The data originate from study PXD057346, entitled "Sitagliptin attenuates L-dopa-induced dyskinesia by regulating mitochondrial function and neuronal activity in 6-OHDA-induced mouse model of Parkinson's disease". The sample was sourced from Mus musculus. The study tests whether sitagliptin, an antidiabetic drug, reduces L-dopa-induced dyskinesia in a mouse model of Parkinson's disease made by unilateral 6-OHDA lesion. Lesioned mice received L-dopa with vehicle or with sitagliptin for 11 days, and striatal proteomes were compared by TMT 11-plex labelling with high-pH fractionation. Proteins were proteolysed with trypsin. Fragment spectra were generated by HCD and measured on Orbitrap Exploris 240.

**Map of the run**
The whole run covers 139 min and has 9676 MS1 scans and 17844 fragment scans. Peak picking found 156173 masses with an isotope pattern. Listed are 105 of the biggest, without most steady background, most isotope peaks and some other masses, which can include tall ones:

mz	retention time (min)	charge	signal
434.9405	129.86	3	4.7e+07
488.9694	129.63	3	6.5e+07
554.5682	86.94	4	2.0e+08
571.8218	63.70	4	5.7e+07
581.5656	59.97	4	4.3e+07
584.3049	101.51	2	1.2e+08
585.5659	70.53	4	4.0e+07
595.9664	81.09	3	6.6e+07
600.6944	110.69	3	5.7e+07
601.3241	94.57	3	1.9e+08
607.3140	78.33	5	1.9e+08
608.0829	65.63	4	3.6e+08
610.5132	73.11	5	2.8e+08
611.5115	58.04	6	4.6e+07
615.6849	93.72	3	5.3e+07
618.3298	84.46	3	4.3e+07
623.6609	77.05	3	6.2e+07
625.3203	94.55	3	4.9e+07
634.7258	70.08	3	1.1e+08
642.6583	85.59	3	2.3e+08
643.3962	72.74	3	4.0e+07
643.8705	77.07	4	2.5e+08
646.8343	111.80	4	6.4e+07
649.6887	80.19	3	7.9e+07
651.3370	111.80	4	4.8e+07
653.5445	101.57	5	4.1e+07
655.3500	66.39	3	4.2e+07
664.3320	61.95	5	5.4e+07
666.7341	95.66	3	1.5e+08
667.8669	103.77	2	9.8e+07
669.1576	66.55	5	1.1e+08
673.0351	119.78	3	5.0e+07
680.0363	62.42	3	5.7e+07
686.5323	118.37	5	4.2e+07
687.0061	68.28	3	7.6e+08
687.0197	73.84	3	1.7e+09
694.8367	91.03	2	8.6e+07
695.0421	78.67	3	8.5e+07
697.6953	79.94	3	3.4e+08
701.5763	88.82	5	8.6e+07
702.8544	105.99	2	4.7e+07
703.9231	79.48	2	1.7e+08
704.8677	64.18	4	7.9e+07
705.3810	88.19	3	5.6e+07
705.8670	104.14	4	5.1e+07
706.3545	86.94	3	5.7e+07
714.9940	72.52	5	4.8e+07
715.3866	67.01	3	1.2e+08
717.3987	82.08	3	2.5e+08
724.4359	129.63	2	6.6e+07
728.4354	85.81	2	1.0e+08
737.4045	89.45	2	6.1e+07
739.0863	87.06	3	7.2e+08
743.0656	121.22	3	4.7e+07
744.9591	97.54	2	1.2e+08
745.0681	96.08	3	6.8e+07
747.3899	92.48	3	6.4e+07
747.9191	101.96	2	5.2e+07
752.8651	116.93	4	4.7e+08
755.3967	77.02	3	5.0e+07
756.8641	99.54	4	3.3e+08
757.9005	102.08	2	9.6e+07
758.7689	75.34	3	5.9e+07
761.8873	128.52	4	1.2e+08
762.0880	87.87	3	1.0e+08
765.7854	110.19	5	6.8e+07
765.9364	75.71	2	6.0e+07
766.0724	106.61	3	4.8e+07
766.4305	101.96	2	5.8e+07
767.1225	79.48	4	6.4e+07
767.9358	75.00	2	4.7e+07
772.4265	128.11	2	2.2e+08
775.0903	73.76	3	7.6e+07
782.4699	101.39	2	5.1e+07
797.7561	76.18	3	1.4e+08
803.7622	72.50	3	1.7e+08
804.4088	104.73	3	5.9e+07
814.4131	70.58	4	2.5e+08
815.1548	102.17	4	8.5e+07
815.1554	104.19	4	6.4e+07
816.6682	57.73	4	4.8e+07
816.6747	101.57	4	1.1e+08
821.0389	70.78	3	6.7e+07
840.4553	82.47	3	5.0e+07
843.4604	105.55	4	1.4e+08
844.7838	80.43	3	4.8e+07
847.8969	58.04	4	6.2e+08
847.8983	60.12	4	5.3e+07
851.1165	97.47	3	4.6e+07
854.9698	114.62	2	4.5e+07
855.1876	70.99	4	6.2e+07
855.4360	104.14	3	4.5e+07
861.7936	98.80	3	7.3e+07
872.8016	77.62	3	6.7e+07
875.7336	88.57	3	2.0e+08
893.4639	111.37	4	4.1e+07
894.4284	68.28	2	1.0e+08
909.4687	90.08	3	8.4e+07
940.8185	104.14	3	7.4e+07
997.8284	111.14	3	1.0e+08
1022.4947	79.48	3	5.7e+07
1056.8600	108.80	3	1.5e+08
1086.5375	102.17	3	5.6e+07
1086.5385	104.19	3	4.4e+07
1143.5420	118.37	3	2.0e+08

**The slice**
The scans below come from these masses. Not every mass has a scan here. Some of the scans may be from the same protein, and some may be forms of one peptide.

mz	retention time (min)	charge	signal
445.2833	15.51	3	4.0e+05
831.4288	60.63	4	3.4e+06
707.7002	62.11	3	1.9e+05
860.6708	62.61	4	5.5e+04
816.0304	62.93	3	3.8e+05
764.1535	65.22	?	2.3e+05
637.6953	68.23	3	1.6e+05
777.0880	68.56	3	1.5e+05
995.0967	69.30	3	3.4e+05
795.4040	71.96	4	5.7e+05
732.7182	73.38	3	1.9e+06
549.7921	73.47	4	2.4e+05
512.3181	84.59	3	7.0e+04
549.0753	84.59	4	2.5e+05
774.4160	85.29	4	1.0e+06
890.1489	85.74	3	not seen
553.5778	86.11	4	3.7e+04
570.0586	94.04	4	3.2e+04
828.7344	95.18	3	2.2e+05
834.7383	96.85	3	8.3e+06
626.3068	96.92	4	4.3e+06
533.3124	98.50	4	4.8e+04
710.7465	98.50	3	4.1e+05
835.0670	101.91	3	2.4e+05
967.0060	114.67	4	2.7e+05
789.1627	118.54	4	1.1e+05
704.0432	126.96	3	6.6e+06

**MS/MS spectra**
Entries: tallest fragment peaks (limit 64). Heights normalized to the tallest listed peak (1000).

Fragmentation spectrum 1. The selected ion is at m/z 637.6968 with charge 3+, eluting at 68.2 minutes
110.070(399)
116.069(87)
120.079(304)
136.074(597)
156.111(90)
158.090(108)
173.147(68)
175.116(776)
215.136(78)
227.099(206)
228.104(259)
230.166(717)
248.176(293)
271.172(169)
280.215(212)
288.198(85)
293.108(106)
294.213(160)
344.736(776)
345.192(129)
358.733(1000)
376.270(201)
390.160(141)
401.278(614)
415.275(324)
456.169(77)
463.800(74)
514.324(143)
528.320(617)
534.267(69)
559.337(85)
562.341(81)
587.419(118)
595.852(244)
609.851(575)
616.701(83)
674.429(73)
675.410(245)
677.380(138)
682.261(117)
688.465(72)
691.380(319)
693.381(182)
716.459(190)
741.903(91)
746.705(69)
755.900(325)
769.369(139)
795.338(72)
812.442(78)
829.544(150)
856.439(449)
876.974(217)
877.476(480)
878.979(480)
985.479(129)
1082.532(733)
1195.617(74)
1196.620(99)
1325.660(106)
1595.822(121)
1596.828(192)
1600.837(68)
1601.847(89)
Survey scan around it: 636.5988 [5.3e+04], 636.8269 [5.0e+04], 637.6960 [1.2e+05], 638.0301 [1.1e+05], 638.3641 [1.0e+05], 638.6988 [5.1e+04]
Peptide call: (tmt)-K(tmt)ELPEYYELIR, firm, 99%
From: SWI/SNF-related matrix-associated actin-dependent regulator of chromatin subfamily A member 4 (Smarca4, Q3TKT4)
Fragment ions: {"y1": 175.116, "y2": 288.198, "y3": 401.278, "y5": 693.381, "y6": 856.439, "y7": 985.479, "y8": 1082.532, "y9": 1195.617, "b1": 587.419, "b1^2+": 294.213, "b2": 716.459, "b2^2+": 358.733, "b3": 829.544, "b3^2+": 415.275, "b4^2+": 463.800, "b5^2+": 528.320, "b6^2+": 609.851, "b7^2+": 691.380, "b8^2+": 755.900, "b9^2+": 812.442, "y1-17": 158.090, "y2-17": 271.172, "a2": 688.465, "internal PE": 227.099, "internal EY": 293.108, "internal PEY": 390.160, "internal EYY": 456.169, "internal PEYYE": 682.261, "internal PEYYEL": 795.338, "imm. Y": 136.074, "intact tag": 230.166, "y9 iso1": 1196.620}

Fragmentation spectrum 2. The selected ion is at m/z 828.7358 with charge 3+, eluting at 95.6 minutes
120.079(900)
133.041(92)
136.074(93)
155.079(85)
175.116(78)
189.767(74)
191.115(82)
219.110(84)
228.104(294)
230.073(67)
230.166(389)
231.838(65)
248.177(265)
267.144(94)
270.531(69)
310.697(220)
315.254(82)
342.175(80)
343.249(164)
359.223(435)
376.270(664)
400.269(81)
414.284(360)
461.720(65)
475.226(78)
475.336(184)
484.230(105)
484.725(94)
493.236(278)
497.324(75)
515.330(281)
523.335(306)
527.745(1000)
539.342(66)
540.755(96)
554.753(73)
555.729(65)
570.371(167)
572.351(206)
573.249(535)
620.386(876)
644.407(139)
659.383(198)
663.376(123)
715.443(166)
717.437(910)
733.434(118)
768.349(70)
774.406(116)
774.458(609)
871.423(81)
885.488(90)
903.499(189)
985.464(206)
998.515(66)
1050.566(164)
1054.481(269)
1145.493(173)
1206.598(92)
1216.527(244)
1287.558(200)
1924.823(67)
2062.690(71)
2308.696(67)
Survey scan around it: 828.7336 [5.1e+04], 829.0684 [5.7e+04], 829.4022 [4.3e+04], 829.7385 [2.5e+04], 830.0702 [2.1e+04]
Peptide call: (tmt)-LATGSDD(-h2o)NC(cam)AAFFEGPPFK(tmt), good, 85%; alternatively other, speculative, 15%
From: WD repeat-containing protein 1 (Wdr1, O88342)
Fragment ions: {"y1": 376.270, "y2": 523.335, "y3": 620.386, "y3^2+": 310.697, "y4": 717.437, "y4^2+": 359.223, "y5": 774.458, "y6": 903.499, "y7": 1050.566, "b1": 343.249, "b2": 414.284, "b3": 515.330, "b4": 572.351, "b5": 659.383, "b6": 774.406, "b7": 871.423, "b8": 985.464, "b9": 1145.493, "b10": 1216.527, "b11": 1287.558, "y6-18": 885.488, "b3-18": 497.324, "a1": 315.254, "internal GP": 155.079, "internal AF-28": 191.115, "internal AF": 219.110, "internal PPF": 342.175, "imm. F": 120.079, "imm. C(cam)": 133.041, "intact tag": 230.166}

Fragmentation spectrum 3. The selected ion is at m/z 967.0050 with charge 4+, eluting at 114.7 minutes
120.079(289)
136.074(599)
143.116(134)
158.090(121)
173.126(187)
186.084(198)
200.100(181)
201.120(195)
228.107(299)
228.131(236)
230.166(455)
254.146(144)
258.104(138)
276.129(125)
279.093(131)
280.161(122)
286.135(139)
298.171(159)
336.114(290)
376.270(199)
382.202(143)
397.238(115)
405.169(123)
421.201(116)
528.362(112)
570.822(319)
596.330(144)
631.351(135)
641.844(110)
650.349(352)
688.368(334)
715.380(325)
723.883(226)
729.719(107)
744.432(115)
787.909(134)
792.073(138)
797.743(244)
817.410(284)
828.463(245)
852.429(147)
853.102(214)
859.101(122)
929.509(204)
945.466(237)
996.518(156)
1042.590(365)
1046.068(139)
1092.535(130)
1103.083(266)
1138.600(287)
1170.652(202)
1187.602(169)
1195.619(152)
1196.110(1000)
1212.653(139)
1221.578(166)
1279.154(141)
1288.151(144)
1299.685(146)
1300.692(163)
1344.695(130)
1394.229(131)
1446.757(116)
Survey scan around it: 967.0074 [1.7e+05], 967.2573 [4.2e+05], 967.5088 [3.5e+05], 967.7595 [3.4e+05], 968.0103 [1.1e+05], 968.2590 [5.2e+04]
Peptide call: NADGK(tmt)LTLQEFQEGSK(tmt)ADPSIVQALSLYDGLV, firm, 99%
From: Neuronal calcium sensor 1 (Ncs1, Q8BNY6)
Fragment ions: {"b2": 186.084, "b5": 715.380, "b6": 828.463, "b7": 929.509, "b8": 1042.590, "b9": 1170.652, "b10": 1299.685, "b10^2+": 650.349, "b11": 1446.757, "b11^2+": 723.883, "b12^2+": 787.909, "b13^2+": 852.429, "b16^2+": 1103.083, "b17^2+": 1138.600, "b18^2+": 1196.110, "b18^3+": 797.743, "b20^2+": 1288.151, "b20^3+": 859.101, "b21^2+": 1344.695, "b22^2+": 1394.229, "b18-17^2+": 1187.602, "b20-18^2+": 1279.154, "a2": 158.090, "internal SI-28": 173.126, "internal QA": 200.100, "internal SI": 201.120, "internal VQ": 228.131, "internal QE": 258.104, "internal FQ": 276.129, "internal YD": 279.093, "internal PSI-18": 280.161, "internal DGL": 286.135, "internal PSI": 298.171, "internal YDG": 336.114, "internal PSIV": 397.238, "internal QEF": 405.169, "internal GK(tmt)L": 528.362, "internal PSIVQA": 596.330, "internal EGSK(tmt)": 631.351, "imm. F": 120.079, "imm. Y": 136.074, "intact tag": 230.166, "b10 iso1": 1300.692}

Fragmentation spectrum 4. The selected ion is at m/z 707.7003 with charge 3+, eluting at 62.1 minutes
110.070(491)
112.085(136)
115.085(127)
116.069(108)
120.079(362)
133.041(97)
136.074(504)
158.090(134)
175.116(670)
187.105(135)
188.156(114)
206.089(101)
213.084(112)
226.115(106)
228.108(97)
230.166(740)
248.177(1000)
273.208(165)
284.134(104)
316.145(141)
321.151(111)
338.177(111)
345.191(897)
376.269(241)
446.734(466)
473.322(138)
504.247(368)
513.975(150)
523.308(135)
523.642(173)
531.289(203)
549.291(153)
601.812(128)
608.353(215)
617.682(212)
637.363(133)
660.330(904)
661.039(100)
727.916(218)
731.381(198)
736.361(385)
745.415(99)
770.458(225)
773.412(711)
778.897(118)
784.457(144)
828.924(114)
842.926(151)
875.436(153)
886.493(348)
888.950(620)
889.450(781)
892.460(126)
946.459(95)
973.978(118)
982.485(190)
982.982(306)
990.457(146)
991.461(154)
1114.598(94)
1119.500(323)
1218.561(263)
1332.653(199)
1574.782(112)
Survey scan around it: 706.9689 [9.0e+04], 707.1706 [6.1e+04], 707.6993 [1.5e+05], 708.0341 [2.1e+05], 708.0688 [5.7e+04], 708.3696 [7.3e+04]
Peptide call: (tmt)-N(deam)SVELLVEDRGNQVYR, firm, 99%
From: Filamin-B (Flnb, Q80X90)
Fragment ions: {"y1": 175.116, "y2": 338.177, "y6": 736.361, "y7": 892.460, "y7^2+": 446.734, "y8^2+": 504.247, "y12^2+": 731.381, "y15^2+": 888.950, "b1": 345.191, "b3": 531.289, "b4": 660.330, "b5": 773.412, "b6": 886.493, "b8": 1114.598, "b12^2+": 778.897, "b13^2+": 842.926, "y1-17": 158.090, "y2-17": 321.151, "y7-17": 875.436, "y8-17": 990.457, "y9-17": 1119.500, "y10-17": 1218.561, "a5": 745.415, "internal SV": 187.105, "internal SVE": 316.145, "imm. R-17": 112.085, "imm. Y": 136.074, "intact tag": 230.166, "y15^2+ iso1": 889.450, "y8-17 iso1": 991.461}

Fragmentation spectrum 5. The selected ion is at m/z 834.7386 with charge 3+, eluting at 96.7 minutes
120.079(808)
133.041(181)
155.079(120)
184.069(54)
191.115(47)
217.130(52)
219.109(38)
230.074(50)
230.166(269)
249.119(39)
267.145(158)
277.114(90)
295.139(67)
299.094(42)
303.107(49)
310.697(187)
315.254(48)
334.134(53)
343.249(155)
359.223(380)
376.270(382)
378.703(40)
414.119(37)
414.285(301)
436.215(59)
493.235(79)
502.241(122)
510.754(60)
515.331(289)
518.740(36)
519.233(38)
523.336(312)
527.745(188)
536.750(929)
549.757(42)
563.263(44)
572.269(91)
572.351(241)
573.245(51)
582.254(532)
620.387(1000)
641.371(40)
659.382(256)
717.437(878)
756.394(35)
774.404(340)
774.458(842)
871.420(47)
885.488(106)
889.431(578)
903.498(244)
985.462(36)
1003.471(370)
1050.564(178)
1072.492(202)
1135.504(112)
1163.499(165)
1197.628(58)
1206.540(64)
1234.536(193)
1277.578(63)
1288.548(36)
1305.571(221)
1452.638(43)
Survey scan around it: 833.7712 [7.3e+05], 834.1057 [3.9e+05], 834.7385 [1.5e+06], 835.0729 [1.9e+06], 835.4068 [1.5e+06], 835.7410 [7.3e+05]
Relative to scan 2, the neutral mass is about 18.01 Da heavier. The peaks in common include that scan's y2, y3, y3^2+, y4, y4^2+, y5, y6 and y7. Shifted by that mass: scan 2's b7 to 889.431, b8 to 1003.471, b9 to 1163.499, b10 to 1234.536, b11 to 1305.571.
Peptide call: (tmt)-LATGSDDNC(cam)AAFFEGPPFK(tmt), firm, 99%
From: WD repeat-containing protein 1 (Wdr1, O88342)
Fragment ions: {"y1": 376.270, "y2": 523.336, "y3": 620.387, "y3^2+": 310.697, "y4": 717.437, "y4^2+": 359.223, "y5": 774.458, "y6": 903.498, "y7": 1050.564, "y8": 1197.628, "b1": 343.249, "b2": 414.285, "b3": 515.331, "b4": 572.351, "b5": 659.382, "b6": 774.404, "b7": 889.431, "b8": 1003.471, "b9": 1163.499, "b10": 1234.536, "b11": 1305.571, "b12": 1452.638, "y6-18": 885.488, "b5-18": 641.371, "b6-18": 756.394, "b7-18": 871.420, "b8-18": 985.462, "b11-17": 1288.548, "a1": 315.254, "a9": 1135.504, "a10": 1206.540, "a11": 1277.578, "internal GP": 155.079, "internal AF-28": 191.115, "internal AF": 219.109, "internal DN": 230.074, "internal FE-28": 249.119, "internal FF-28": 267.145, "internal FE": 277.114, "internal FF": 295.139, "internal C(cam)AA": 303.107, "internal FEG": 334.134, "imm. F": 120.079, "imm. C(cam)": 133.041, "intact tag": 230.166}

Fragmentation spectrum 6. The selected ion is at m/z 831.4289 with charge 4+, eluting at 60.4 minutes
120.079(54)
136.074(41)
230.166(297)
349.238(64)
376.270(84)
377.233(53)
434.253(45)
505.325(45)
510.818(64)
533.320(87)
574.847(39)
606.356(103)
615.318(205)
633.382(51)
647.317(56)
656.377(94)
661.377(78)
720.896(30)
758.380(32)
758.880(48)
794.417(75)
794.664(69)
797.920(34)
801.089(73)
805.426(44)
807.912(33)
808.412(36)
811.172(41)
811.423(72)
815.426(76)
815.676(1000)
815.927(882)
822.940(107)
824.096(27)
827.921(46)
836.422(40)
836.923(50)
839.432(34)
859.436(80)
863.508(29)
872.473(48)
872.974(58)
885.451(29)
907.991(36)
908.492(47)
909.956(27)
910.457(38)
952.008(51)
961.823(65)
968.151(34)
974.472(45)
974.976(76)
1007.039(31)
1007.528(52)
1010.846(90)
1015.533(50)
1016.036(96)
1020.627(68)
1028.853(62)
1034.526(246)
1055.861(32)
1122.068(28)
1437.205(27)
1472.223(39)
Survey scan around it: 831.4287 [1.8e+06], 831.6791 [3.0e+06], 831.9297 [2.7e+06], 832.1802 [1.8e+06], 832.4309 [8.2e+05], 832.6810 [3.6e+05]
Peptide call: (tmt)-FGVQM(ox)DRVDQSAVGFEYQGK(tmt)TEK(tmt), firm, 99%
From: Src substrate cortactin (Cttn, Q60598)
Fragment ions: {"y1": 376.270, "y3": 606.356, "y5": 1020.627, "y5^2+": 510.818, "y6^2+": 574.847, "y7^2+": 656.377, "y8^2+": 720.896, "y10^2+": 822.940, "y11^2+": 872.473, "y12^2+": 907.991, "y14^2+": 1015.533, "b1": 377.233, "b2": 434.253, "b3": 533.320, "b4": 661.377, "b5": 808.412, "b9^2+": 647.317, "b6-64": 859.436, "a1": 349.238, "a3": 505.325, "a4": 633.382, "precursor-64^4+": 815.426, "imm. F": 120.079, "imm. Y": 136.074, "intact tag": 230.166, "y11^2+ iso1": 872.974, "y12^2+ iso1": 908.492, "y14^2+ iso1": 1016.036}

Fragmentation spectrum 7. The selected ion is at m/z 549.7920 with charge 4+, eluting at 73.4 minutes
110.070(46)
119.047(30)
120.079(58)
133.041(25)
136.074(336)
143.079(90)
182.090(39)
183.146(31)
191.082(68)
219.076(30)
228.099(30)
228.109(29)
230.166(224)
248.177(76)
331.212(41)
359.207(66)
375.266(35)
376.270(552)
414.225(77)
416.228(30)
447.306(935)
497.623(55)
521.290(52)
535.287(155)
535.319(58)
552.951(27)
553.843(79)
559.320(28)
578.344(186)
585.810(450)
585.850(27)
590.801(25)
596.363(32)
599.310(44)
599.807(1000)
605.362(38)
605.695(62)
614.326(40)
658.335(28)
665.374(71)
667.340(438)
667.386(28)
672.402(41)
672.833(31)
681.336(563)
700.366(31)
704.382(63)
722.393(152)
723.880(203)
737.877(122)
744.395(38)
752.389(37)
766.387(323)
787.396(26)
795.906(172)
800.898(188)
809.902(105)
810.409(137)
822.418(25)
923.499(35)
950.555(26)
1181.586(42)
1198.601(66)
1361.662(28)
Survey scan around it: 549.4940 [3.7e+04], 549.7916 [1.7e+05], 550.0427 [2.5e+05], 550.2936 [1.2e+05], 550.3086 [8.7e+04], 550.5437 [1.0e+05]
Peptide call: (tmt)-EGPTGRLEEYLGSMAK(tmt), firm, 99%
From: Exocyst complex component 7 (Exoc7, O35250)
Fragment ions: {"y1": 376.270, "y2": 447.306, "y3": 578.344, "y4": 665.374, "y5": 722.393, "b1": 359.207, "b2": 416.228, "b4": 614.326, "b6^2+": 414.225, "b8^2+": 535.287, "b9": 1198.601, "b9^2+": 599.807, "b10": 1361.662, "b10^2+": 681.336, "b11^2+": 737.877, "b12^2+": 766.387, "b13^2+": 809.902, "y5-18": 704.382, "b7-17": 923.499, "b9-17": 1181.586, "b9-18^2+": 590.801, "b13-18^2+": 800.898, "a1": 331.212, "internal SM-28": 191.082, "internal SM": 219.076, "imm. Y": 136.074, "intact tag": 230.166, "b13^2+ iso1": 810.409}

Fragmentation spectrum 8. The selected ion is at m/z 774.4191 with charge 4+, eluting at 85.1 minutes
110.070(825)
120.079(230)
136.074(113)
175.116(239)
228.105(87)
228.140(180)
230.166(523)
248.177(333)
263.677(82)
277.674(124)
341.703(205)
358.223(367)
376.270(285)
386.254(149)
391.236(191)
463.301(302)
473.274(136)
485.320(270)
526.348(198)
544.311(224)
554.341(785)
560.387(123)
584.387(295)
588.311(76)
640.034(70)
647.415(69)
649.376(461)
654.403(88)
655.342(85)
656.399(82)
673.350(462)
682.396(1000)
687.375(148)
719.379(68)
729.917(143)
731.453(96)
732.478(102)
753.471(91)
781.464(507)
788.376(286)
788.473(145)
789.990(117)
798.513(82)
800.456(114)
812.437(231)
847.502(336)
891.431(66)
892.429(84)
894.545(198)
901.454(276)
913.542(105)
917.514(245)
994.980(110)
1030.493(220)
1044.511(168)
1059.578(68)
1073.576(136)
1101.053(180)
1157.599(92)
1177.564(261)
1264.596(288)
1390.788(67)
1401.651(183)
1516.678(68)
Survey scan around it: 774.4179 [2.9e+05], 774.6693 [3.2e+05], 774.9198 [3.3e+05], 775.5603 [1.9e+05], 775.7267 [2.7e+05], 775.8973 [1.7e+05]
Peptide call: (tmt)-AGPVQVLIVK(tmt)DDHSFELDEAALNR, firm, 99%
From: Atlastin-1 (Atl1, Q8BH66)
Fragment ions: {"y1": 175.116, "y4": 473.274, "y5": 544.311, "y6": 673.350, "y7": 788.376, "y8": 901.454, "y9": 1030.493, "y10": 1177.564, "y11": 1264.596, "y12": 1401.651, "y13": 1516.678, "y15^2+": 994.980, "y16^2+": 1044.511, "y17^2+": 1101.053, "y18^2+": 1157.599, "b2": 358.223, "b4": 554.341, "b5": 682.396, "b6": 781.464, "b7": 894.545, "b10^2+": 732.478, "b11^2+": 789.990, "b12^2+": 847.502, "b14^3+": 640.034, "y6-18": 655.342, "a4": 526.348, "a5": 654.403, "a6": 753.471, "internal K(tmt)DD": 588.311, "internal VK(tmt)DD": 687.375, "imm. H": 110.070, "imm. F": 120.079, "intact tag": 230.166}

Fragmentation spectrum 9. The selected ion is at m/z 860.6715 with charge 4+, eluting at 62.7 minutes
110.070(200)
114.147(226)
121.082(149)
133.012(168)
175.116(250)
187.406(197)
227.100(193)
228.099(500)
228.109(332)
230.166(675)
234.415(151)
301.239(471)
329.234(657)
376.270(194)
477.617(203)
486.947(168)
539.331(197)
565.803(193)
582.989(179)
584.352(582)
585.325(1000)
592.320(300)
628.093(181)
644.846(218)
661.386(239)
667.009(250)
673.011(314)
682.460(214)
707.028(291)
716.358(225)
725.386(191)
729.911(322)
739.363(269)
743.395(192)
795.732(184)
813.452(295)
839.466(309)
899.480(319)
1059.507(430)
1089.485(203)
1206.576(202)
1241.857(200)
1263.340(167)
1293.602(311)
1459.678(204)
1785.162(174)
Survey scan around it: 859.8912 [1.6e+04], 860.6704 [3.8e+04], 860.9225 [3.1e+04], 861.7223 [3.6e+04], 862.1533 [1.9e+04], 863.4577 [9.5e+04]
Peptide call: (tmt)-VPAPESK(tmt)PGHWEQDESFC(cam)SVQPELAR as its M+1 isotope, good, 85%; alternatively other, speculative, 15%
From: Protein phosphatase Slingshot homolog 2 (Ssh2, Q5SW75)
Fragment ions: {"y1": 175.116, "y5": 585.325, "y8": 899.480, "y9": 1059.507, "y10": 1206.576, "y11": 1293.602, "b1": 329.234, "b7^2+": 584.352, "b9^2+": 661.386, "b10^2+": 729.911, "b10^3+": 486.947, "b14^3+": 673.011, "a1": 301.239, "internal PAPESK(tmt)": 839.466, "imm. H": 110.070, "intact tag": 230.166}

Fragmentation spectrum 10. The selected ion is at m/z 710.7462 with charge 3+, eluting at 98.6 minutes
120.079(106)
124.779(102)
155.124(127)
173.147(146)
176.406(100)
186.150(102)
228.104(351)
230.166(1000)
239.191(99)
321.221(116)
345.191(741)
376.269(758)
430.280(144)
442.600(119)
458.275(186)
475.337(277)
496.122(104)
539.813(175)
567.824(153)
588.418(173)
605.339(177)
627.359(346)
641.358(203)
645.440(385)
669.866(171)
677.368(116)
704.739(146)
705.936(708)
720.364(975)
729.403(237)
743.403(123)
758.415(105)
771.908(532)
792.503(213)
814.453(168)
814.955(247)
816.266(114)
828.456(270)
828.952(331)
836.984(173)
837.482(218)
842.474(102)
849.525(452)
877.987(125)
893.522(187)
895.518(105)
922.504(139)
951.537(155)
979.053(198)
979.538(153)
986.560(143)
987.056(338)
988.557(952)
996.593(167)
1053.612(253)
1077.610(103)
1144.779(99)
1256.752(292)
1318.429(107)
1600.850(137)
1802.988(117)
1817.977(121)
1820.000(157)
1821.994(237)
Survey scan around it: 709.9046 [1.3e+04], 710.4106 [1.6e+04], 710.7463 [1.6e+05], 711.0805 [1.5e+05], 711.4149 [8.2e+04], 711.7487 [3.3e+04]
Peptide call: (tmt)-DIFN(deam)K(tmt)GFGFGLVK(tmt), firm, 99%
From: Non-selective voltage-gated ion channel VDAC2 (Vdac2, Q60930)
Fragment ions: {"y1": 376.269, "y2": 475.337, "y3": 588.418, "y4": 645.440, "y5": 792.503, "y6": 849.525, "y7": 996.593, "y8": 1053.612, "y9^2+": 705.936, "y11^2+": 836.984, "y12^2+": 893.522, "b1": 345.191, "b2": 458.275, "b3": 605.339, "b4": 720.364, "b5": 1077.610, "b6^2+": 567.824, "b7^2+": 641.358, "b8^2+": 669.866, "b9^2+": 743.403, "b10^2+": 771.908, "b11^2+": 828.456, "b12^2+": 877.987, "a2": 430.280, "precursor-18^3+": 704.739, "internal FN(deam)K(tmt)G": 677.368, "imm. F": 120.079, "intact tag": 230.166, "b11^2+ iso1": 828.952, "y11^2+ iso1": 837.482}

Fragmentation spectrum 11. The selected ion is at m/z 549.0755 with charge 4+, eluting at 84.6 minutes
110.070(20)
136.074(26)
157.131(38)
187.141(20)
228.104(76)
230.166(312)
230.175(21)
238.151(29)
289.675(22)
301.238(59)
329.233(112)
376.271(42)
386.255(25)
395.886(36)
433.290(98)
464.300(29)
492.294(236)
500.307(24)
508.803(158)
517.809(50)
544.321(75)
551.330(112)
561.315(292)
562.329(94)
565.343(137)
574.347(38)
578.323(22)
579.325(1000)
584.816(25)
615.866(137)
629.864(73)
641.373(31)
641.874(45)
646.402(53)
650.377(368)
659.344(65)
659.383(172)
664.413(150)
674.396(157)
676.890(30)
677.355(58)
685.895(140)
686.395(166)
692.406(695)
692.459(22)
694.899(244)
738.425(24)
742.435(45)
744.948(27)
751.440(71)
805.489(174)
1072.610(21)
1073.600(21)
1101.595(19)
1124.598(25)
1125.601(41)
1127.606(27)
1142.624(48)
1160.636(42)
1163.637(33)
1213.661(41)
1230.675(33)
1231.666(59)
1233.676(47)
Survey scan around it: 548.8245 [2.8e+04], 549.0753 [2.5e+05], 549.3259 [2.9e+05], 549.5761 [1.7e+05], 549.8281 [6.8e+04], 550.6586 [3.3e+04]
Peptide call: none found

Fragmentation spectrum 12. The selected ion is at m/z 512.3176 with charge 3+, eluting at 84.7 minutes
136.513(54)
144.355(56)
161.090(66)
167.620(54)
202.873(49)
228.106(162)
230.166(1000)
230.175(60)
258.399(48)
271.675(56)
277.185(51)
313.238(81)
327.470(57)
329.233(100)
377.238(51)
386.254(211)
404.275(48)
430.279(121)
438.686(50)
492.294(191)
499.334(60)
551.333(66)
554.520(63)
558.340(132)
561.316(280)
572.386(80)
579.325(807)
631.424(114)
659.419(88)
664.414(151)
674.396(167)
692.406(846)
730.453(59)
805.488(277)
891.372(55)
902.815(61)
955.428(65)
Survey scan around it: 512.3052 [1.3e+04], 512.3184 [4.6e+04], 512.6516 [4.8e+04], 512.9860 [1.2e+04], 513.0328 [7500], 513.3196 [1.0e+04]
Peptide call: (tmt)-VYSILAST(-h2o)LK(tmt), fair, 75%; alternatively (tmt)-VYSILAS(-h2o)TLK(tmt), speculative, 10%
From: WD repeat-containing protein 1 (Wdr1, O88342)
Fragment ions for the leading candidate: {"y3": 572.386, "y4": 659.419, "y5": 730.453, "b1": 329.233, "b2": 492.294, "b3": 579.325, "b4": 692.406, "b5": 805.488, "b3-18": 561.316, "b4-18": 674.396, "a3": 551.333, "a4": 664.414, "intact tag": 230.166}

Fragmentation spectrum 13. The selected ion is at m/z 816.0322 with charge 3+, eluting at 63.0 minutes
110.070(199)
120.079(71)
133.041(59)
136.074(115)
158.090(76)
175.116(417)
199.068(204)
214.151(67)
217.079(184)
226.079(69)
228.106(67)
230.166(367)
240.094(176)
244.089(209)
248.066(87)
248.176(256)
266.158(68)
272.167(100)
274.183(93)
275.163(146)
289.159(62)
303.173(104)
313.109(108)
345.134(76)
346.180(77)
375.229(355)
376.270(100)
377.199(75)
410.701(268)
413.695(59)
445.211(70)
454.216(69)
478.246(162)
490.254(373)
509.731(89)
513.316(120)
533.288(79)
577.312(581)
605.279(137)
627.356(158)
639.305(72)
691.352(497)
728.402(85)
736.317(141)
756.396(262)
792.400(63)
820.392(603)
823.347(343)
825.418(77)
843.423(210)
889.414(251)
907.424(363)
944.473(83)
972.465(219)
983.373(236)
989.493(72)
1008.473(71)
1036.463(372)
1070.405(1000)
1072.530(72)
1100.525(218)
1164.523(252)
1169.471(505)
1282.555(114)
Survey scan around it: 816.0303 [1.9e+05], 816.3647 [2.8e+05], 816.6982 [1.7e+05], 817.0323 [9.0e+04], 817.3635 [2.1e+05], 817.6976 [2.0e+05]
Peptide call: (tmt)-M(ox)TVNESEQLVSC(cam)SMDDTVR, firm, 99%
From: WD repeat-containing protein 1 (Wdr1, O88342)
Fragment ions: {"y1": 175.116, "y2": 274.183, "y3": 375.229, "y4": 490.254, "y5": 605.279, "y6": 736.317, "y7": 823.347, "y8": 983.373, "y9": 1070.405, "y10": 1169.471, "y11": 1282.555, "b1": 377.199, "b2": 478.246, "b3": 577.312, "b4": 691.352, "b5": 820.392, "b6": 907.424, "b7": 1036.463, "b8": 1164.523, "y1-17": 158.090, "b3-64": 513.316, "b4-64": 627.356, "b5-64": 756.396, "b6-64": 843.423, "b6-18": 889.414, "b7-64": 972.465, "b8-64": 1100.525, "a5": 792.400, "a7": 1008.473, "internal ES-18": 199.068, "internal ES": 217.079, "internal NE-18": 226.079, "internal NE": 244.089, "internal SC(cam)": 248.066, "internal SEQ": 345.134, "imm. C(cam)": 133.041, "intact tag": 230.166}

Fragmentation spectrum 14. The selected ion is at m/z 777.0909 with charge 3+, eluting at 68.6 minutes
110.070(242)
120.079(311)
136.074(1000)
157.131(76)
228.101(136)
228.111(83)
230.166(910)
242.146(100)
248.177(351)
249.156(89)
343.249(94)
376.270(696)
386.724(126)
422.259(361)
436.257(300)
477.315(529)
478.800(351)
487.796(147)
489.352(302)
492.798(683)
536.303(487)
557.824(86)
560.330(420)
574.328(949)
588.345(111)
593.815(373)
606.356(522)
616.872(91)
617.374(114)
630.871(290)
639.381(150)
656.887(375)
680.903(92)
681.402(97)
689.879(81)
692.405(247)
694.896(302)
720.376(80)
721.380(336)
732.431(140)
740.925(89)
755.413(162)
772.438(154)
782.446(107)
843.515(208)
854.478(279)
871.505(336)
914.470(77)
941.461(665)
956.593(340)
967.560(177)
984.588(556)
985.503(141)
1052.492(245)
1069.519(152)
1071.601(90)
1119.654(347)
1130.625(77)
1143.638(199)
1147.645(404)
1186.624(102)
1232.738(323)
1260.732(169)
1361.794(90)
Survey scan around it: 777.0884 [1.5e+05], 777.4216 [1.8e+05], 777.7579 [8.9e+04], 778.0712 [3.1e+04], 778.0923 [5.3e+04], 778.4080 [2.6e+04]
Peptide call: (tmt)-ERSLGVLYLQYGDETK(tmt), firm, 98%
From: Sickle tail protein (Skt, A2AQ25)
Fragment ions: {"y1": 376.270, "y2": 477.315, "y3": 606.356, "y4": 721.380, "y6": 941.461, "y7": 1069.519, "b5": 772.438, "b5^2+": 386.724, "b6": 871.505, "b6^2+": 436.257, "b7": 984.588, "b7^2+": 492.798, "b8": 1147.645, "b8^2+": 574.328, "b9": 1260.732, "b9^2+": 630.871, "b10^2+": 694.896, "y3-18": 588.345, "y7-17": 1052.492, "b5-17": 755.413, "b6-17": 854.478, "b7-17": 967.560, "b8-17": 1130.625, "a6": 843.515, "a7": 956.593, "a8": 1119.654, "a9": 1232.738, "internal LQ": 242.146, "imm. Y": 136.074, "intact tag": 230.166}

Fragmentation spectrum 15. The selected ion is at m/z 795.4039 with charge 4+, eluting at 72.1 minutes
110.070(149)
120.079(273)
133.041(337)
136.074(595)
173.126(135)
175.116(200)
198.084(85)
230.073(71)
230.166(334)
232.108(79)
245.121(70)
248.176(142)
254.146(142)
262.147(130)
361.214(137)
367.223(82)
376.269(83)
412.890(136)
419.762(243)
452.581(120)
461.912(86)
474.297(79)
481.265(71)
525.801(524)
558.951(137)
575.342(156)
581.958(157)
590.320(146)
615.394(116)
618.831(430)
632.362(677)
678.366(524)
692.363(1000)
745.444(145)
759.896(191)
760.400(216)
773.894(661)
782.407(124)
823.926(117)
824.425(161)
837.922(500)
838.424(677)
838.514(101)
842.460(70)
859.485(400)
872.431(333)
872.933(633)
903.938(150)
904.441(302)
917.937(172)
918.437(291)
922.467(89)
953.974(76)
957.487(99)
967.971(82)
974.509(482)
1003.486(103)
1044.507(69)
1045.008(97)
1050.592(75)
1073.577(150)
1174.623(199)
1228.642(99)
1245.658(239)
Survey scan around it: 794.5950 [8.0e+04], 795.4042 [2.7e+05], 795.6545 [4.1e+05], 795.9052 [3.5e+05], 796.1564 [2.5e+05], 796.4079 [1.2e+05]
Peptide call: (tmt)-HNK(tmt)PDEGFYQC(cam)VATVDNLGTIVSR, firm, 99%
From: Neogenin (Neo1, P97798)
Fragment ions: {"y1": 175.116, "y2": 262.147, "y3": 361.214, "y4": 474.297, "y5": 575.342, "y6": 632.362, "y7": 745.444, "y8": 859.485, "y9": 974.509, "y10": 1073.577, "y11": 1174.623, "y12": 1245.658, "b1": 367.223, "b2": 481.265, "b3": 838.514, "b3^2+": 419.762, "b5": 1050.592, "b5^2+": 525.801, "b6^2+": 590.320, "b7^2+": 618.831, "b7^3+": 412.890, "b8^2+": 692.363, "b8^3+": 461.912, "b9^2+": 773.894, "b10^2+": 837.922, "b10^3+": 558.951, "b11^2+": 917.937, "y2-17": 245.121, "y8-17": 842.460, "y9-17": 957.487, "y12-17": 1228.642, "b14-18^2+": 1044.507, "internal DN": 230.073, "imm. H": 110.070, "imm. F": 120.079, "imm. C(cam)": 133.041, "imm. Y": 136.074, "intact tag": 230.166, "b10^2+ iso1": 838.424, "b11^2+ iso1": 918.437, "b14-18^2+ iso1": 1045.008}

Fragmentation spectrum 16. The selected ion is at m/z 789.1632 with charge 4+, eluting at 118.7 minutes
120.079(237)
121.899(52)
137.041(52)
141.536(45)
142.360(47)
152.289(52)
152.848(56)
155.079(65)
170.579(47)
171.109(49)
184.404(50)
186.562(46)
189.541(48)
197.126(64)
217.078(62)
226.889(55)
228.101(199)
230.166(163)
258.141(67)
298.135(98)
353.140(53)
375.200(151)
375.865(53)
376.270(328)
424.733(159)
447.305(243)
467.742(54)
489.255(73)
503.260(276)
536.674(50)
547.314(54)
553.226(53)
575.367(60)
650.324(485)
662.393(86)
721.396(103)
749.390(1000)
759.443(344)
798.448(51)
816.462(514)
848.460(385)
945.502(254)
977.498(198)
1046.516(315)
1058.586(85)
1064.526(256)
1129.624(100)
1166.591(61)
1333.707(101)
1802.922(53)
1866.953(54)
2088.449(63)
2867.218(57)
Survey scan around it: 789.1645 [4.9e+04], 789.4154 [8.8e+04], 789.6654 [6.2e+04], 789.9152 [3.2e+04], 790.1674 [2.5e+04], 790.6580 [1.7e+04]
Peptide call: (tmt)-SADFVVESIGSEVGTLGFAIEGPSQAK(tmt), firm, 99%
From: Filamin-B (Flnb, Q80X90)
Fragment ions: {"y1": 376.270, "y2": 447.305, "y3": 575.367, "y4": 662.393, "y5": 759.443, "y6": 816.462, "y7": 945.502, "y8": 1058.586, "y9": 1129.624, "y11": 1333.707, "b3": 503.260, "b4": 650.324, "b5": 749.390, "b6": 848.460, "b7": 977.498, "b8": 1064.526, "y6-18": 798.448, "b8-18": 1046.516, "b16-18": 1802.922, "a5": 721.396, "internal GP": 155.079, "internal IG": 171.109, "internal ES": 217.078, "internal SIG": 258.141, "imm. F": 120.079, "intact tag": 230.166}

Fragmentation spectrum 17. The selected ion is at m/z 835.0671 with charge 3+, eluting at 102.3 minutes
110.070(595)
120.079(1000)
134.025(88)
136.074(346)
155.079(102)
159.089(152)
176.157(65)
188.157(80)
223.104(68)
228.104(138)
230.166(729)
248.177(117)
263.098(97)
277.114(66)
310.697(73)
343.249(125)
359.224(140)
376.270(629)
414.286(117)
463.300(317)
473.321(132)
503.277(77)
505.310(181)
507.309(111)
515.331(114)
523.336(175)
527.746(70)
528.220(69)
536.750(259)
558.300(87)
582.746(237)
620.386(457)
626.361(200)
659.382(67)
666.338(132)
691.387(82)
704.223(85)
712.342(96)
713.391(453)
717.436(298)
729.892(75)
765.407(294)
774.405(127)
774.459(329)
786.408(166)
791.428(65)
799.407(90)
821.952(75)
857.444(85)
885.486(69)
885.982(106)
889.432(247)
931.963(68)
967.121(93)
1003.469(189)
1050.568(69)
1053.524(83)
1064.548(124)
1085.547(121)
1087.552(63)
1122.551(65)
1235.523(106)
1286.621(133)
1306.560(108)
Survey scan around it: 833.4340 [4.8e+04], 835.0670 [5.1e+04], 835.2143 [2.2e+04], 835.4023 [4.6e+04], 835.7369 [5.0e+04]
Compared with scan 5, the neutral mass is about 0.99 Da heavier. Shared peaks include that scan's y1, y2, y3, y3^2+, y4, y4^2+, y5 and y7. Shifted by that mass: that scan's b10 to 1235.523, b11 to 1306.560.
Peptide call: (tmt)-LATGSDDN(deam)C(cam)AAFFEGPPFK(tmt), good, 90%
From: WD repeat-containing protein 1 (Wdr1, O88342)
Fragment ions: {"y1": 376.270, "y2": 523.336, "y3": 620.386, "y3^2+": 310.697, "y4": 717.436, "y4^2+": 359.224, "y5": 774.459, "y7": 1050.568, "b1": 343.249, "b2": 414.286, "b3": 515.331, "b5": 659.382, "b6": 774.405, "b7": 889.432, "b10": 1235.523, "b11": 1306.560, "y6-18": 885.486, "imm. F": 120.079, "intact tag": 230.166}

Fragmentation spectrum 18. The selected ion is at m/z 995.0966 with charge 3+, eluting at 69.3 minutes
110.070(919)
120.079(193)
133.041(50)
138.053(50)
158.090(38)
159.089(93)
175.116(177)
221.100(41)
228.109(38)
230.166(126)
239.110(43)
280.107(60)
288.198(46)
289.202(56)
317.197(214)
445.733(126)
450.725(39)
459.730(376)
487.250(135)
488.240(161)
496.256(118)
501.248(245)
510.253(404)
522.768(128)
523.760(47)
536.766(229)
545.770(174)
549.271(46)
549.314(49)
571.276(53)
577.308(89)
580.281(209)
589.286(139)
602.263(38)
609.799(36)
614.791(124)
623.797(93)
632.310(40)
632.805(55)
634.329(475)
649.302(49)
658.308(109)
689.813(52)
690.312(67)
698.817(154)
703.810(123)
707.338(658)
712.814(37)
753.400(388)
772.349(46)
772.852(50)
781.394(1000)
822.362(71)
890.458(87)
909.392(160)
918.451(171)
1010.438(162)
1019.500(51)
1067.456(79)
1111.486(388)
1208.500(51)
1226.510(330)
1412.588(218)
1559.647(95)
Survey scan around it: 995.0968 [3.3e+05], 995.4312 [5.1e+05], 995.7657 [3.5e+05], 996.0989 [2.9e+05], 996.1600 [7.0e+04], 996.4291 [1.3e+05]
Peptide call: (tmt)-SPYGFHTASSC(cam)FWDTTSDGTC(cam)TIR, firm, 99%
From: Dynein light chain Tctex-type 3 (Dynlt3, P56387)
Fragment ions: {"y1": 175.116, "y2": 288.198, "y4": 549.271, "y6": 707.338, "y7": 822.362, "y8": 909.392, "y9": 1010.438, "y10": 1111.486, "y11": 1226.510, "y12": 1412.588, "y13": 1559.647, "b1": 317.197, "b3": 577.308, "b4": 634.329, "b5": 781.394, "b6": 918.451, "b6^2+": 459.730, "b7": 1019.500, "b7^2+": 510.253, "b8^2+": 545.770, "b9^2+": 589.286, "b10^2+": 632.805, "b11^2+": 712.814, "y1-17": 158.090, "y5-18": 632.310, "y6-17": 690.312, "y11-18": 1208.500, "b6-18^2+": 450.725, "b7-18^2+": 501.248, "b8-18^2+": 536.766, "b9-18^2+": 580.281, "b10-18^2+": 623.797, "b11-18^2+": 703.810, "a1": 289.202, "a3": 549.314, "a5": 753.400, "a6": 890.458, "internal HT-18": 221.100, "internal HT": 239.110, "internal PYGFH": 602.263, "imm. H": 110.070, "imm. F": 120.079, "imm. C(cam)": 133.041, "imm. W": 159.089, "intact tag": 230.166}

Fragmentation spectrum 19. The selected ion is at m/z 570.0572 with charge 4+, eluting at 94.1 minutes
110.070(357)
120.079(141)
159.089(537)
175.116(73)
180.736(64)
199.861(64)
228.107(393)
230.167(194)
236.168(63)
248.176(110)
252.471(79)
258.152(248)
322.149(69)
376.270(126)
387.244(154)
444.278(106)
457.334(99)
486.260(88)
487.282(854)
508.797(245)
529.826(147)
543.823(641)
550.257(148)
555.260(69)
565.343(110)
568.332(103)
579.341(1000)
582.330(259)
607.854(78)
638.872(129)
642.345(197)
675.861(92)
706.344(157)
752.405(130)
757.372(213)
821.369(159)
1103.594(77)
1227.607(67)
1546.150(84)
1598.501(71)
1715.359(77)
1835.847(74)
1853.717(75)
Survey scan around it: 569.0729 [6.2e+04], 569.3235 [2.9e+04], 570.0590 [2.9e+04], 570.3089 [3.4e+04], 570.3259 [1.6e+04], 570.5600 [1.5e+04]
Peptide call: (tmt)-AK(tmt)DAELAWIDGVLDM(ox)R, firm, 99%
From: Cleavage and polyadenylation specificity factor subunit 2 (Cpsf2, O35218)
Fragment ions: {"y1": 175.116, "y2": 322.149, "y4": 550.257, "y6": 706.344, "y7": 821.369, "b3^2+": 387.244, "b5^2+": 487.282, "b6^2+": 543.823, "b7^2+": 579.341, "y2-64": 258.152, "y4-64": 486.260, "y6-64": 642.345, "y7-64": 757.372, "imm. W": 159.089, "intact tag": 230.167}

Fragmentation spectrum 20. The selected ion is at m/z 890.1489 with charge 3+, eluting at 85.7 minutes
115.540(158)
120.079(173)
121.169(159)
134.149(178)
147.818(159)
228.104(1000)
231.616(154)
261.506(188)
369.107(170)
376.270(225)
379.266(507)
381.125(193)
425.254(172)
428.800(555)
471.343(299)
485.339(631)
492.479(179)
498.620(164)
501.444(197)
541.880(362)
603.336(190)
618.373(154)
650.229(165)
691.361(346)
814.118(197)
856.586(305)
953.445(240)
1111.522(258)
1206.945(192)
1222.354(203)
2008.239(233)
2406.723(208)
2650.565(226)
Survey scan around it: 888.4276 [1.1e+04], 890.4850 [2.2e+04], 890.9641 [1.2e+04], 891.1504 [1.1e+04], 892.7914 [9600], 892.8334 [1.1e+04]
Peptide call: (tmt)-K(tmt)VAVLLMDTQGTFDSQSTLR, good, 90%
From: Atlastin-1 (Atl1, Q8BH66)
Fragment ions: {"y6": 691.361, "y8": 953.445, "y10": 1111.522, "b3^2+": 379.266, "b4": 856.586, "b4^2+": 428.800, "b5^2+": 485.339, "b6^2+": 541.880, "imm. F": 120.079}

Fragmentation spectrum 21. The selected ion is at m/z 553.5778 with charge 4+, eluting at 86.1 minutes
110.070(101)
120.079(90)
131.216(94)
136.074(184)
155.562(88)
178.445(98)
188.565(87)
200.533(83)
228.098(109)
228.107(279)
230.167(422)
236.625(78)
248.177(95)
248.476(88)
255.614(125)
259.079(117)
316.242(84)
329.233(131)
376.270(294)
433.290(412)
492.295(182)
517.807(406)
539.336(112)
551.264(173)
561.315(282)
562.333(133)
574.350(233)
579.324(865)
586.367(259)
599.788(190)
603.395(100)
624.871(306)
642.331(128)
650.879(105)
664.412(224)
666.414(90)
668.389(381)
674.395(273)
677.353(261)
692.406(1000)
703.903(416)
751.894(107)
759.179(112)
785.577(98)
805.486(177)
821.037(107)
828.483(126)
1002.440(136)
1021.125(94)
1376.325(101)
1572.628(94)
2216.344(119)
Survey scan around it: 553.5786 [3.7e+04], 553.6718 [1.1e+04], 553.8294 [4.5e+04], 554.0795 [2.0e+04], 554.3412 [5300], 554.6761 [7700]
Peptide call: (tmt)-VYSILASTLK(tmt)DEGK(tmt), firm, 99%
From: WD repeat-containing protein 1 (Wdr1, O88342)
Fragment ions: {"y1": 376.270, "y2": 433.290, "y3": 562.333, "y4": 677.353, "y5^2+": 517.807, "y6^2+": 574.350, "y7^2+": 624.871, "y8^2+": 668.389, "y9^2+": 703.903, "b1": 329.233, "b2": 492.295, "b3": 579.324, "b4": 692.406, "b5": 805.486, "b3-18": 561.315, "b4-18": 674.395, "a4": 664.412, "internal LK(tmt)D": 586.367, "imm. Y": 136.074, "intact tag": 230.167}

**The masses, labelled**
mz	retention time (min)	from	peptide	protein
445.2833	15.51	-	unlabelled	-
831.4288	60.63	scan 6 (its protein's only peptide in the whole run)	(tmt)-FGVQM(ox)DRVDQSAVGFEYQGK(tmt)TEK(tmt)	Cttn (rests on one peptide)
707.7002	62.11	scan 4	(tmt)-N(deam)SVELLVEDRGNQVYR	Flnb
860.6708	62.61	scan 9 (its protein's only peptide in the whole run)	(tmt)-VPAPESK(tmt)PGHWEQDESFC(cam)SVQPELAR as its M+1 isotope	Ssh2 (rests on one peptide)
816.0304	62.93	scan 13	(tmt)-M(ox)TVNESEQLVSC(cam)SMDDTVR	Wdr1
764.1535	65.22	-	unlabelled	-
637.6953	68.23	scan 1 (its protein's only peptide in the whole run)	(tmt)-K(tmt)ELPEYYELIR	Smarca4 (rests on one peptide)
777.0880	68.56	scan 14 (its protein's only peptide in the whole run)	(tmt)-ERSLGVLYLQYGDETK(tmt)	Skt (rests on one peptide)
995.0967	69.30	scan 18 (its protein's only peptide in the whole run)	(tmt)-SPYGFHTASSC(cam)FWDTTSDGTC(cam)TIR	Dynlt3 (rests on one peptide)
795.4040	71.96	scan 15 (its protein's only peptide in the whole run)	(tmt)-HNK(tmt)PDEGFYQC(cam)VATVDNLGTIVSR	Neo1 (rests on one peptide)
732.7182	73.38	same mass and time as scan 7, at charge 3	(tmt)-EGPTGRLEEYLGSMAK(tmt)	Exoc7
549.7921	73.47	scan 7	(tmt)-EGPTGRLEEYLGSMAK(tmt)	Exoc7
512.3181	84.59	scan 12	(tmt)-VYSILAST(-h2o)LK(tmt) (site uncertain)	Wdr1
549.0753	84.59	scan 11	unlabelled	-
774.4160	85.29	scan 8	(tmt)-AGPVQVLIVK(tmt)DDHSFELDEAALNR	Atl1
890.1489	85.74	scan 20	(tmt)-K(tmt)VAVLLMDTQGTFDSQSTLR	Atl1
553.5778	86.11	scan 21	(tmt)-VYSILASTLK(tmt)DEGK(tmt)	Wdr1
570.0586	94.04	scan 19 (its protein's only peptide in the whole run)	(tmt)-AK(tmt)DAELAWIDGVLDM(ox)R	Cpsf2 (rests on one peptide)
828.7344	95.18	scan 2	(tmt)-LATGSDD(-h2o)NC(cam)AAFFEGPPFK(tmt)	Wdr1
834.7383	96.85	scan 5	(tmt)-LATGSDDNC(cam)AAFFEGPPFK(tmt)	Wdr1
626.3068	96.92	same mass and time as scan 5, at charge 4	(tmt)-LATGSDDNC(cam)AAFFEGPPFK(tmt)	Wdr1
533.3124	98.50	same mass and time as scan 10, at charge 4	(tmt)-DIFN(deam)K(tmt)GFGFGLVK(tmt)	Vdac2
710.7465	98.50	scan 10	(tmt)-DIFN(deam)K(tmt)GFGFGLVK(tmt)	Vdac2
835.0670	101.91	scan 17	(tmt)-LATGSDDN(deam)C(cam)AAFFEGPPFK(tmt)	Wdr1
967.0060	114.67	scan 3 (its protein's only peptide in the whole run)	NADGK(tmt)LTLQEFQEGSK(tmt)ADPSIVQALSLYDGLV	Ncs1 (rests on one peptide)
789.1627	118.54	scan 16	(tmt)-SADFVVESIGSEVGTLGFAIEGPSQAK(tmt)	Flnb
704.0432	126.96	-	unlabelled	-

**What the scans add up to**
- Scans 2, 5, 12, 13, 17 and 21: 4 peptides of WD repeat-containing protein 1 (Wdr1, O88342). These scans cover residues 162-180, 371-389 and 471-484 of its 606 residues.
- Scans 4 and 16: 2 peptides of Filamin-B (Flnb, Q80X90). These scans cover residues 400-415 and 567-593 of its 2602 residues.
- Scans 8 and 20: 2 peptides of Atlastin-1 (Atl1, Q8BH66). These scans cover residues 32-55 and 139-158 of its 558 residues.